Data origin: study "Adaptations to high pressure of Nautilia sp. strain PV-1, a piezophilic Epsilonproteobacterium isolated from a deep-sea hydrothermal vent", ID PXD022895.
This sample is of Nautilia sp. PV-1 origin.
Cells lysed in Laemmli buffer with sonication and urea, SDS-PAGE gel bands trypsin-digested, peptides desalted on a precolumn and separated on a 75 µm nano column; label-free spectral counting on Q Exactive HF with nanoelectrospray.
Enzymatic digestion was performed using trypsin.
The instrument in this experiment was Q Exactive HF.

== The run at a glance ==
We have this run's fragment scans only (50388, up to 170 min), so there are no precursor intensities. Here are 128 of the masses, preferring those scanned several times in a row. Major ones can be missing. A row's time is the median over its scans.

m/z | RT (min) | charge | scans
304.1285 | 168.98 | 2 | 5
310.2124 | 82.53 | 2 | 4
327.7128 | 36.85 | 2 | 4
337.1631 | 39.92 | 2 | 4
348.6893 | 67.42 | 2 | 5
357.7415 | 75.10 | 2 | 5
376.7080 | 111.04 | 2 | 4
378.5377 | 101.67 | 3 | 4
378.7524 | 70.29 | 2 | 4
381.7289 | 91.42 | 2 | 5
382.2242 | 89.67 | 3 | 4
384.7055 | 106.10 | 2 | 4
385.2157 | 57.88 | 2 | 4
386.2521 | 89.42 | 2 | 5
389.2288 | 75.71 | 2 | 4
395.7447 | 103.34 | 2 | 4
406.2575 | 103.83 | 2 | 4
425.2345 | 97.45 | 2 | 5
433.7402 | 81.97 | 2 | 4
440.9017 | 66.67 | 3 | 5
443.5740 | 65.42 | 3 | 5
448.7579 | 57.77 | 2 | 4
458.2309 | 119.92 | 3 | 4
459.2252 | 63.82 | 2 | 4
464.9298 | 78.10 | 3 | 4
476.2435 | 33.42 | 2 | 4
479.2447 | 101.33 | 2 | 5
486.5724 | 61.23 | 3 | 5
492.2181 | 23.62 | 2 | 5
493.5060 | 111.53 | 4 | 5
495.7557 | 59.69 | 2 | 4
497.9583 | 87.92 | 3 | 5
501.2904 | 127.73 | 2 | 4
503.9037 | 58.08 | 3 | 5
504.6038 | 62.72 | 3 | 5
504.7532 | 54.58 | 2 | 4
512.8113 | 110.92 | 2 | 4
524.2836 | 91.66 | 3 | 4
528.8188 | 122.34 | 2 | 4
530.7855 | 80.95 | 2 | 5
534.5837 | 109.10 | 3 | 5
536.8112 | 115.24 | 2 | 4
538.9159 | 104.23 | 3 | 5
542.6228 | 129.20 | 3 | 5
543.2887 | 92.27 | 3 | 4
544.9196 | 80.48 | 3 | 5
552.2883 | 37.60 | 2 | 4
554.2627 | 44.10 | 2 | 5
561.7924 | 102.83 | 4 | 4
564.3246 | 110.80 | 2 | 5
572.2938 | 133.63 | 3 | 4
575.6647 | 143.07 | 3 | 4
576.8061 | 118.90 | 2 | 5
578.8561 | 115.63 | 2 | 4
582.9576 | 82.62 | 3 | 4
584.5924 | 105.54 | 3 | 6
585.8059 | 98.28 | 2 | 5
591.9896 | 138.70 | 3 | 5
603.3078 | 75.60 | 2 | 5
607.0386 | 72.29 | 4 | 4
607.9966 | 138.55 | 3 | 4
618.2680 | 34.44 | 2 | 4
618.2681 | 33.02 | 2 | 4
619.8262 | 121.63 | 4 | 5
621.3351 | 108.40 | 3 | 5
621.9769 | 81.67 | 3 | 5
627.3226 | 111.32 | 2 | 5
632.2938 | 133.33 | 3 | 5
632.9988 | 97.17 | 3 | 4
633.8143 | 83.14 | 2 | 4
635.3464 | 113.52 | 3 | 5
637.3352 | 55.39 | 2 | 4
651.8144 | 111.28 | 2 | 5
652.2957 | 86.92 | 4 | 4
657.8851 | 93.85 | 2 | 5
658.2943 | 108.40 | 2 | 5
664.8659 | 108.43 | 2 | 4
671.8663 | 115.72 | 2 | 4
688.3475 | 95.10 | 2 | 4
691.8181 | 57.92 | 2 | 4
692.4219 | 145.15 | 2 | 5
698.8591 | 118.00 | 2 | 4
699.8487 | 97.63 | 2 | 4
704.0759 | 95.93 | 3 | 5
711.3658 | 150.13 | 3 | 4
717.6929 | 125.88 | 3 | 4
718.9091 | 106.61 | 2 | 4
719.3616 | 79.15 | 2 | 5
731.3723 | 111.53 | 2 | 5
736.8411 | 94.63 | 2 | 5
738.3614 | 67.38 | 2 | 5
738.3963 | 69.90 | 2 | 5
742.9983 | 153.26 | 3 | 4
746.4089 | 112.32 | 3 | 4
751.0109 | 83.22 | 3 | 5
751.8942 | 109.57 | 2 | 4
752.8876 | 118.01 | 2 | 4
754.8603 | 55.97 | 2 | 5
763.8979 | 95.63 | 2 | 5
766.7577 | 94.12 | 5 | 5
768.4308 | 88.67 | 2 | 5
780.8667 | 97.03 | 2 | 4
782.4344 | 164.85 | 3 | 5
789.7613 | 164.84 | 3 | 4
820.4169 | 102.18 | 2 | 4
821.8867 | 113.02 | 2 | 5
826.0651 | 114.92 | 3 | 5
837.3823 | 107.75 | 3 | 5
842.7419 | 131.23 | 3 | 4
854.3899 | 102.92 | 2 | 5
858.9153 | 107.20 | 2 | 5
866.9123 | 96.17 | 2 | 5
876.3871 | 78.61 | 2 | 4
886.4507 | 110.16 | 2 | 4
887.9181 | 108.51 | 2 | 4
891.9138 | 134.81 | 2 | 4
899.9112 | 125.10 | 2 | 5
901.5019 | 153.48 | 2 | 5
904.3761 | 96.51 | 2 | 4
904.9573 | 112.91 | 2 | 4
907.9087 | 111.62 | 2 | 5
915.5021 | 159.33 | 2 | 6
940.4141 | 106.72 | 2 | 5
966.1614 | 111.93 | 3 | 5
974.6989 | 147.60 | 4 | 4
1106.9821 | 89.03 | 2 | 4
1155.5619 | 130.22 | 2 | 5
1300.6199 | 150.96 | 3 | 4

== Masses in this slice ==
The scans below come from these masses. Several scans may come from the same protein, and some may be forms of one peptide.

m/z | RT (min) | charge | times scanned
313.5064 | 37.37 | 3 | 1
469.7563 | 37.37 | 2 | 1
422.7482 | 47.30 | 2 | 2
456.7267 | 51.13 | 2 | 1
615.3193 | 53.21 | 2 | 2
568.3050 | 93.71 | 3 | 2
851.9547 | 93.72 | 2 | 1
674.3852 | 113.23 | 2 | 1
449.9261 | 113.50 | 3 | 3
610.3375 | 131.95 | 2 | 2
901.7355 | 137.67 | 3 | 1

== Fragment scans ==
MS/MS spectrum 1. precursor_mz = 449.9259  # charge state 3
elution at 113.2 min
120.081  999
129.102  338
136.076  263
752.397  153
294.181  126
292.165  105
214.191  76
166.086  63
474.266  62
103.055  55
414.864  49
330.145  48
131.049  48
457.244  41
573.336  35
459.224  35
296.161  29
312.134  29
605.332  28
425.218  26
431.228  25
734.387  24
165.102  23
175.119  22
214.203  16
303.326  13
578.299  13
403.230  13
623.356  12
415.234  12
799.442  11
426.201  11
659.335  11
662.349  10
Peak annotations: 175.12 [y1], 403.23 [y3], 474.27 [y4], 573.34 [y5], 662.35 [b6], 457.24 [y4-NH3], 120.08 [imm F]
Sequence: KDFIGTIVAVER, fairly confident
Protein: NADH-ubiquinone oxidoreductase (NAMH_1421, B9L625, Nautilia profundicola)

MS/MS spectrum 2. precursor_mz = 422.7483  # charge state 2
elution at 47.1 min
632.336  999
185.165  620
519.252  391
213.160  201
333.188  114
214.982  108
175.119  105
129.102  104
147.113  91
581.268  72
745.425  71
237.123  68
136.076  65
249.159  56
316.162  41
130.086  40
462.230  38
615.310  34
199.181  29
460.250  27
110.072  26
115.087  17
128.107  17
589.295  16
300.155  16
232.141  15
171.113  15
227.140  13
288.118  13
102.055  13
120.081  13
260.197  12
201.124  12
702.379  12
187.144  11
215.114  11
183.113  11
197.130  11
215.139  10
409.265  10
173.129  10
Peak annotations: 175.12 [y1], 232.14 [y2], 333.19 [y3], 462.23 [y4], 519.25 [y5], 632.34 [y6], 745.43 [y7], 213.16 [b2], 215.11 [y2-NH3], 316.16 [y3-NH3], 615.31 [y6-NH3], 185.17 [a2], 171.11 [LG internal], 288.12 [GET internal], 300.16 [LGE internal], 102.06 [imm E]
Sequence: VILGETGR, confident
Protein: NADH-ubiquinone oxidoreductase (NAMH_1421, B9L625, Nautilia profundicola)

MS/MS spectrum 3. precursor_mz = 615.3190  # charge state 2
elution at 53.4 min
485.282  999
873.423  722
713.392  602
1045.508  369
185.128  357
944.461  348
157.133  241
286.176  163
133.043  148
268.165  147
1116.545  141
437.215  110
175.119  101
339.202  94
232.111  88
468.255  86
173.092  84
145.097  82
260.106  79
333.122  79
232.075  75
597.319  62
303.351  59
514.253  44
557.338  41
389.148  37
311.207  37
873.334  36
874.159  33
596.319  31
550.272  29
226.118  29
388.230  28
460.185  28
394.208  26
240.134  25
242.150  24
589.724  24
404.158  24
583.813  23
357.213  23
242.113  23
Peak annotations: 175.12 [y1], 388.23 [y4], 485.28 [y5], 713.39 [y7], 873.42 [y8], 437.22 [y8++], 944.46 [y9], 1045.51 [y10], 1116.55 [y11], 185.13 [b2], 286.18 [b3], 357.21 [b4], 468.26 [y5-NH3], 596.32 [y6-H2O], 514.25 [y10-H2O++], 268.17 [b3-H2O], 339.20 [b4-H2O], 157.13 [a2], 145.10 [AT-CO internal], 173.09 [AT internal], 232.08 [AC[+57.0215] internal], 232.11 [C[+57.0215]V-CO internal], 260.11 [C[+57.0215]V internal], 333.12 [TAC[+57.0215] internal], 389.15 [C[+57.0215]VE internal], 404.16 [ATAC[+57.0215] internal], 460.19 [AC[+57.0215]VE internal], 133.04 [imm C(cam)]
Sequence: IATAC[+57.0215]VEPGGVR, confident
Protein: NADH-ubiquinone oxidoreductase (NAMH_1421, B9L625, Nautilia profundicola)

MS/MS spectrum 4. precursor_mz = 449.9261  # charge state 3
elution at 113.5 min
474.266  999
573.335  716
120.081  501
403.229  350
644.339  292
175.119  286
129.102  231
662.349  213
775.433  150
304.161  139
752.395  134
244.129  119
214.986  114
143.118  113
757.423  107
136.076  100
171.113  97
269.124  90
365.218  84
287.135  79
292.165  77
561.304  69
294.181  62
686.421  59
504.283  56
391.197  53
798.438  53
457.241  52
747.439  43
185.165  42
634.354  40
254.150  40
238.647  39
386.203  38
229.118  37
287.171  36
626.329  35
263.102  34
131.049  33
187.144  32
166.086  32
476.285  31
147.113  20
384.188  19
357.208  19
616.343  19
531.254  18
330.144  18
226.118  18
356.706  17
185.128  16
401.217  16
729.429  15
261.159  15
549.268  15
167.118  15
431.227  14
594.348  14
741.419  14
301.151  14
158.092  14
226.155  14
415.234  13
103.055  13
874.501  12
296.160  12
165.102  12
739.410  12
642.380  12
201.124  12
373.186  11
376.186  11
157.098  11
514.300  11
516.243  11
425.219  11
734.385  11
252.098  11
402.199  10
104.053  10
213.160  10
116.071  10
Same precursor as scan 1 and at about the same time. Shared peaks include that scan's b6, y1, y3, y4 and y5.
Peak annotations: 175.12 [y1], 304.16 [y2], 403.23 [y3], 474.27 [y4], 573.34 [y5], 287.17 [y5++], 686.42 [y6], 244.13 [b2], 391.20 [b3], 504.28 [b4], 561.30 [b5], 662.35 [b6], 775.43 [b7], 874.50 [b8], 158.09 [y1-NH3], 287.14 [y2-NH3], 386.20 [y3-NH3], 457.24 [y4-NH3], 226.12 [b2-H2O], 373.19 [b3-H2O], 644.34 [b6-H2O], 757.42 [b7-H2O], 476.29 [a4], 634.35 [a6], 747.44 [a7], 143.12 [IG-CO internal], 171.11 [IG internal], 185.17 [IV-CO internal], 201.12 [VE-CO internal], 213.16 [IV internal], 229.12 [VE internal], 261.16 [FI internal], 263.10 [DF internal], 376.19 [DFI internal], 120.08 [imm F]
Sequence: KDFIGTIVAVER, confident
Protein: NADH-ubiquinone oxidoreductase (NAMH_1421, B9L625, Nautilia profundicola)

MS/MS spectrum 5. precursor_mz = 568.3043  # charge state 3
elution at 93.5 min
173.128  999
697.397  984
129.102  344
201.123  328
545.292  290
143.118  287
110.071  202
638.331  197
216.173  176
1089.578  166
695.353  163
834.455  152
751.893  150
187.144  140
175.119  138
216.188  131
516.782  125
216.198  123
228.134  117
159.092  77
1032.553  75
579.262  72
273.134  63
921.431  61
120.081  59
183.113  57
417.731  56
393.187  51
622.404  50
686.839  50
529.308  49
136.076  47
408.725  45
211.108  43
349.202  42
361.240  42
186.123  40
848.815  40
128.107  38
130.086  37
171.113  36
Peak annotations: 175.12 [y1], 529.31 [y5], 697.40 [y7], 349.20 [y7++], 834.46 [y8], 417.73 [y8++], 1032.55 [y10], 516.78 [y10++], 1089.58 [y11], 545.29 [y11++], 638.33 [y12++], 695.35 [y13++], 751.89 [y14++], 201.12 [b2], 408.73 [y8-H2O++], 686.84 [y13-NH3++], 183.11 [b2-H2O], 173.13 [a2], 228.13 [LN internal], 393.19 [GPTH internal], 110.07 [imm H], 159.09 [imm W]
Sequence: TVLNWGPTHPASGPIR, confident
Protein: NADH-ubiquinone oxidoreductase (NAMH_1421, B9L625, Nautilia profundicola)

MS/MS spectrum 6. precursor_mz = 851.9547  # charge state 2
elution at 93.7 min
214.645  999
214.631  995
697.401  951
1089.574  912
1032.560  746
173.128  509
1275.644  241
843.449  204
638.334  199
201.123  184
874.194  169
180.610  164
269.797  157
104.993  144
The same neutral mass as scan 5, at another charge and at about the same time. Shared peaks include scan 5's b2, y7, y10, y11 and y12++.
Peak annotations: 697.40 [y7], 1032.56 [y10], 1089.57 [y11], 638.33 [y12++], 201.12 [b2], 173.13 [a2], 843.45 [precursor-NH3++]
Sequence: TVLNWGPTHPASGPIR, fairly confident
Protein: NADH-ubiquinone oxidoreductase (NAMH_1421, B9L625, Nautilia profundicola)

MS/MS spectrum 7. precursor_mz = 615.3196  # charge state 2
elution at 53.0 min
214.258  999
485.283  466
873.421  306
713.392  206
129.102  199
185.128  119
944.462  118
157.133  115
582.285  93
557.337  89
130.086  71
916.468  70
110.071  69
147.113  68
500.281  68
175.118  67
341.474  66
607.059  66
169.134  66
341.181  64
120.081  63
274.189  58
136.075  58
Same precursor as scan 3 and at about the same time. Recurring here: scan 3's b2, y1, y5, y7, y8 and y9.
Peak annotations: 175.12 [y1], 274.19 [y2], 485.28 [y5], 713.39 [y7], 873.42 [y8], 944.46 [y9], 185.13 [b2], 157.13 [a2]
Sequence: IATAC[+57.0215]VEPGGVR, confident
Protein: NADH-ubiquinone oxidoreductase (NAMH_1421, B9L625, Nautilia profundicola)

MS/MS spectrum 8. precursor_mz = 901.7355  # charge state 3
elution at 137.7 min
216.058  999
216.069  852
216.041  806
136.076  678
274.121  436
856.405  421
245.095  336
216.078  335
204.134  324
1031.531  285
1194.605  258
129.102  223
Peak annotations: 204.13 [y2], 1031.53 [y10], 1194.61 [y11], 856.41 [y15++], 274.12 [b2], 129.10 [y1-H2O], 245.10 [PM[+15.9949] internal], 136.08 [imm Y]
Sequence: IC[+57.0215]FMDNPNPM[+15.9949]IC[+57.0215]YSQAVEEIAGK, tentative
Protein: NADH-ubiquinone oxidoreductase (NAMH_1421, B9L625, Nautilia profundicola), if the peptide is right

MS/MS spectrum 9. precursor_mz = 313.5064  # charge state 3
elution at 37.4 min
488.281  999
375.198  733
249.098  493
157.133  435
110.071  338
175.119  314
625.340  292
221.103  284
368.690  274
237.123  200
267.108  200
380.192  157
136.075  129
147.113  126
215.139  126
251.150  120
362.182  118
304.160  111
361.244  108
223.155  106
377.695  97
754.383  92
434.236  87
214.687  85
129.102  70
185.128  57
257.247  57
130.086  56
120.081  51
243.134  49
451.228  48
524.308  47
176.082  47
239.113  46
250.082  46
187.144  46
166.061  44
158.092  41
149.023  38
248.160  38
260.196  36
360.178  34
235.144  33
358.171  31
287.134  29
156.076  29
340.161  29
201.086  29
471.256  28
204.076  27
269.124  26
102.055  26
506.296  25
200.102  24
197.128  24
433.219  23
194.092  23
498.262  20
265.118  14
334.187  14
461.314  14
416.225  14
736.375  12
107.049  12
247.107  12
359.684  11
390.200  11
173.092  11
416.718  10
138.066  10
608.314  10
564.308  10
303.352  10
Peak annotations: 175.12 [y1], 304.16 [y2], 375.20 [y3], 488.28 [y4], 625.34 [y5], 754.38 [y6], 377.70 [y6++], 434.24 [y7++], 185.13 [b2], 451.23 [b4], 564.31 [b5], 158.09 [y1-NH3], 287.13 [y2-NH3], 358.17 [y3-NH3], 471.26 [y4-NH3], 608.31 [y5-NH3], 736.38 [y6-H2O], 368.69 [y6-H2O++], 433.22 [b4-H2O], 157.13 [a2], 173.09 [AE-CO internal], 201.09 [AE internal], 215.14 [LE-CO internal], 223.16 [HL-CO internal], 239.11 [EH-CO internal], 243.13 [LE internal], 249.10 [EH-H2O internal], 251.15 [HL internal], 267.11 [EH internal], 362.18 [LEH-H2O internal], 380.19 [LEH internal], 102.06 [imm E], 110.07 [imm H]
Sequence: ALEHLAER, confident
Protein: NADH-ubiquinone oxidoreductase (NAMH_1421, B9L625, Nautilia profundicola)

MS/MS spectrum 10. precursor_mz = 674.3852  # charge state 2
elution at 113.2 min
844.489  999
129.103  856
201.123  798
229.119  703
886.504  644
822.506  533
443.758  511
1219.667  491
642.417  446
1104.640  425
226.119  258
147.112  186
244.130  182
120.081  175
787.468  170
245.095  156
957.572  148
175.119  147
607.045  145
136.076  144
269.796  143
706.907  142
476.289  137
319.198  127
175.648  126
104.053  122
Peak annotations: 175.12 [y1], 787.47 [y7], 844.49 [y8], 957.57 [y9], 1104.64 [y10], 1219.67 [y11], 244.13 [b2], 226.12 [b2-H2O], 120.08 [imm F]
Sequence: KDFIGTIVAVER, confident
Protein: NADH-ubiquinone oxidoreductase (NAMH_1421, B9L625, Nautilia profundicola)

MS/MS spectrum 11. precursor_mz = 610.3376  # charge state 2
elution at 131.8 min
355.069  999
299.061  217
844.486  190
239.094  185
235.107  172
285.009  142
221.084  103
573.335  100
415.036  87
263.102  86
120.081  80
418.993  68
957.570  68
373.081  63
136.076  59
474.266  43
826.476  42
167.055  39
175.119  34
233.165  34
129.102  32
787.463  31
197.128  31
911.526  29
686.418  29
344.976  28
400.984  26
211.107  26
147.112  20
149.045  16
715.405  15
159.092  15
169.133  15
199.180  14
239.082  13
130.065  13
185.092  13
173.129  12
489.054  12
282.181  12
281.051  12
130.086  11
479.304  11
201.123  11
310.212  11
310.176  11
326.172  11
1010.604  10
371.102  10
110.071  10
Relative to scan 10, this peptide measures about 128.10 Da lighter. The peaks in common include that scan's y1, y7, y8 and y9.
Peak annotations: 175.12 [y1], 474.27 [y4], 573.34 [y5], 686.42 [y6], 787.46 [y7], 844.49 [y8], 957.57 [y9], 263.10 [b2], 826.48 [y8-H2O], 235.11 [a2], 120.08 [imm F]
Sequence: DFIGTIVAVER, confident
Protein: NADH-ubiquinone oxidoreductase (NAMH_1421, B9L625, Nautilia profundicola)

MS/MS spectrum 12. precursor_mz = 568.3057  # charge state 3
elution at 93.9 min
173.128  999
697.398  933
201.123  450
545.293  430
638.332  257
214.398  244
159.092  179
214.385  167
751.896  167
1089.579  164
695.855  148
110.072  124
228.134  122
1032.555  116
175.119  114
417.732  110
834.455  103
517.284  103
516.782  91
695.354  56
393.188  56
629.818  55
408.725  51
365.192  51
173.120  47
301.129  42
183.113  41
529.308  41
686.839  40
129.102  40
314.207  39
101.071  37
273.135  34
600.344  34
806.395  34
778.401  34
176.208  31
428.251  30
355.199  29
The same neutral mass as scan 6, at another charge and at about the same time. Recurring here: scan 6's b2, y7, y10, y11 and y12++.
Peak annotations: 175.12 [y1], 529.31 [y5], 600.34 [y6], 697.40 [y7], 834.46 [y8], 417.73 [y8++], 1032.56 [y10], 516.78 [y10++], 1089.58 [y11], 545.29 [y11++], 638.33 [y12++], 695.35 [y13++], 751.90 [y14++], 201.12 [b2], 314.21 [b3], 428.25 [b4], 408.73 [y8-H2O++], 629.82 [y12-NH3++], 686.84 [y13-NH3++], 183.11 [b2-H2O], 173.13 [a2], 228.13 [LN internal], 273.14 [NW-CO internal], 301.13 [NW internal], 355.20 [SGPI internal], 393.19 [GPTH internal], 110.07 [imm H], 159.09 [imm W], 517.28 [y10++ iso1]
Sequence: TVLNWGPTHPASGPIR, confident
Protein: NADH-ubiquinone oxidoreductase (NAMH_1421, B9L625, Nautilia profundicola)

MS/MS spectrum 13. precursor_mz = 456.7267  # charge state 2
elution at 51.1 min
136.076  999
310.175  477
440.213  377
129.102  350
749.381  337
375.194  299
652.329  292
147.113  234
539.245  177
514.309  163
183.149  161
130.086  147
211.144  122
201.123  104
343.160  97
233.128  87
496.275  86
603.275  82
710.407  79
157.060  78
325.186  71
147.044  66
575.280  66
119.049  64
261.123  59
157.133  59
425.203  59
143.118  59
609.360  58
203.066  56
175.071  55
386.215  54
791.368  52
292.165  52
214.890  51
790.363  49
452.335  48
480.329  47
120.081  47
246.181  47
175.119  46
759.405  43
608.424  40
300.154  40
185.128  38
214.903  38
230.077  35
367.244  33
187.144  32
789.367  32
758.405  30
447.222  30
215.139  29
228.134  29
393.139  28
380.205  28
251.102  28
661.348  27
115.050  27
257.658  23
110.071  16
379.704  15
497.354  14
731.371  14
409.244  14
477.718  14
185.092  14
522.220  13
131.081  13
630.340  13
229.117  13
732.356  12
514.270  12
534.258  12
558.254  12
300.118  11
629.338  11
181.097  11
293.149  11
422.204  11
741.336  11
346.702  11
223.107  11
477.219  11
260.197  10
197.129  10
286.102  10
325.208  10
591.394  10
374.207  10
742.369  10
Peak annotations: 147.11 [y1], 310.18 [y2], 425.20 [y3], 539.25 [y4], 652.33 [y5], 749.38 [y6], 375.19 [y6++], 261.12 [b2], 374.21 [b3], 603.28 [b5], 129.10 [y1-H2O], 130.09 [y1-NH3], 292.17 [y2-H2O], 293.15 [y2-NH3], 522.22 [y4-NH3], 731.37 [y6-H2O], 732.36 [y6-NH3], 233.13 [a2], 575.28 [a5], 183.15 [PL-CO internal], 211.14 [PL internal], 228.13 [LN internal], 230.08 [ND internal], 325.19 [PLN internal], 343.16 [LND internal], 393.14 [NDY internal], 440.21 [PLND internal], 136.08 [imm Y]
Sequence: YPLNDYK, confident
Protein: NADH-ubiquinone oxidoreductase (NAMH_1421, B9L625, Nautilia profundicola)
Likely co-fragmented peptide: LADLYC[+57.0215]DPNRK [z=3] - 185.13 [b2], 300.15 [b3], 514.31 [y4], 629.34 [y5], 789.37 [y6]

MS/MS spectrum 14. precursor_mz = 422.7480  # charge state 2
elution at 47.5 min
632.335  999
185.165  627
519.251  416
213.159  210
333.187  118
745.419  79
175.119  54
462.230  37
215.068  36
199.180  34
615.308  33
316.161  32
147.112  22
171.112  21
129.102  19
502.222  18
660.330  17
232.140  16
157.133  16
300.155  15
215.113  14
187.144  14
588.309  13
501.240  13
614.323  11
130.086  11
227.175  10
Same precursor as scan 2 and at about the same time. Recurring here: scan 2's b2, y1, y2, y3, y4, y5, y6 and y7.
Peak annotations: 175.12 [y1], 232.14 [y2], 333.19 [y3], 462.23 [y4], 519.25 [y5], 632.34 [y6], 745.42 [y7], 213.16 [b2], 215.11 [y2-NH3], 316.16 [y3-NH3], 501.24 [y5-H2O], 502.22 [y5-NH3], 614.32 [y6-H2O], 615.31 [y6-NH3], 185.17 [a2], 171.11 [LG internal], 199.18 [IL-CO internal], 227.18 [IL internal], 300.16 [LGE internal]
Sequence: VILGETGR, confident
Protein: NADH-ubiquinone oxidoreductase (NAMH_1421, B9L625, Nautilia profundicola)

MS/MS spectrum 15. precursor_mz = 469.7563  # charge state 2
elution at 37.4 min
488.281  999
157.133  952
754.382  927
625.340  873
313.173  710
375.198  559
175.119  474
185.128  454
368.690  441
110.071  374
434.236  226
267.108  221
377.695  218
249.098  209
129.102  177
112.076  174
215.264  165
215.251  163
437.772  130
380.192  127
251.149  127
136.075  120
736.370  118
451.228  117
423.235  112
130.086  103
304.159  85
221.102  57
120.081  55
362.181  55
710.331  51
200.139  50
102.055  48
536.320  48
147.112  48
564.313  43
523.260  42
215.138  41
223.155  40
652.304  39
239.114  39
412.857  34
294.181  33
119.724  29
Same neutral mass as scan 9, in a different charge state and at about the same time. Shared peaks include that scan's y1, y2, y3, y4, y5, y6, y6++ and y7++.
Peak annotations: 175.12 [y1], 304.16 [y2], 375.20 [y3], 488.28 [y4], 625.34 [y5], 313.17 [y5++], 754.38 [y6], 377.70 [y6++], 434.24 [y7++], 185.13 [b2], 451.23 [b4], 564.31 [b5], 736.37 [y6-H2O], 368.69 [y6-H2O++], 157.13 [a2], 423.24 [a4], 536.32 [a5], 223.16 [HL-CO internal], 239.11 [EH-CO internal], 249.10 [EH-H2O internal], 251.15 [HL internal], 267.11 [EH internal], 362.18 [LEH-H2O internal], 380.19 [LEH internal], 102.06 [imm E], 110.07 [imm H]
Sequence: ALEHLAER, confident
Protein: NADH-ubiquinone oxidoreductase (NAMH_1421, B9L625, Nautilia profundicola)

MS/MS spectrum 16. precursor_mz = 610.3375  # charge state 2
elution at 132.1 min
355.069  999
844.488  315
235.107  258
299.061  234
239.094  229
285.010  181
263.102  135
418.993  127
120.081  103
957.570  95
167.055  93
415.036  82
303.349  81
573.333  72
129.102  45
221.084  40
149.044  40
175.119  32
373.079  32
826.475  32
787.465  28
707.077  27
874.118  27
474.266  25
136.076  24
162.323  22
The same precursor as scan 11 and at about the same time. Shared peaks include scan 11's b2, y1, y4, y5, y7, y8 and y9.
Peak annotations: 175.12 [y1], 474.27 [y4], 573.33 [y5], 787.47 [y7], 844.49 [y8], 957.57 [y9], 263.10 [b2], 826.48 [y8-H2O], 235.11 [a2], 120.08 [imm F]
Sequence: DFIGTIVAVER, confident
Protein: NADH-ubiquinone oxidoreductase (NAMH_1421, B9L625, Nautilia profundicola)

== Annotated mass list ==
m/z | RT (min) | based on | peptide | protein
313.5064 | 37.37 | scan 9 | ALEHLAER | NADH-ubiquinone oxidoreductase (B9L625)
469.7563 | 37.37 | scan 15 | ALEHLAER | NADH-ubiquinone oxidoreductase (B9L625)
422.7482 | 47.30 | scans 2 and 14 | VILGETGR | NADH-ubiquinone oxidoreductase (B9L625)
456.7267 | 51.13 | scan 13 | YPLNDYK | NADH-ubiquinone oxidoreductase (B9L625)
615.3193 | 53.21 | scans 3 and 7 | IATAC[+57.0215]VEPGGVR | NADH-ubiquinone oxidoreductase (B9L625)
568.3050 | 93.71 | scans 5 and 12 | TVLNWGPTHPASGPIR | NADH-ubiquinone oxidoreductase (B9L625)
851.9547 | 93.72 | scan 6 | TVLNWGPTHPASGPIR | NADH-ubiquinone oxidoreductase (B9L625)
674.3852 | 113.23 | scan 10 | KDFIGTIVAVER | NADH-ubiquinone oxidoreductase (B9L625)
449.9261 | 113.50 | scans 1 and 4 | KDFIGTIVAVER | NADH-ubiquinone oxidoreductase (B9L625)
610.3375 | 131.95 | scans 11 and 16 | DFIGTIVAVER | NADH-ubiquinone oxidoreductase (B9L625)
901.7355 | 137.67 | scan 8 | IC[+57.0215]FMDNPNPM[+15.9949]IC[+57.0215]YSQAVEEIAGK (uncertain) | NADH-ubiquinone oxidoreductase (B9L625), if the peptide is right

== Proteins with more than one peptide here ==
- Scans 1, 2, 3, 4, 5, 6, 7, 9, 10, 11, 12, 13, 14, 15 and 16: 7 peptides of NADH-ubiquinone oxidoreductase (NAMH_1421, B9L625, Nautilia profundicola). These scans cover residues 181-196, 219-238, 272-279 and 322-340 of its 549 residues. Scan 8 may belong here too.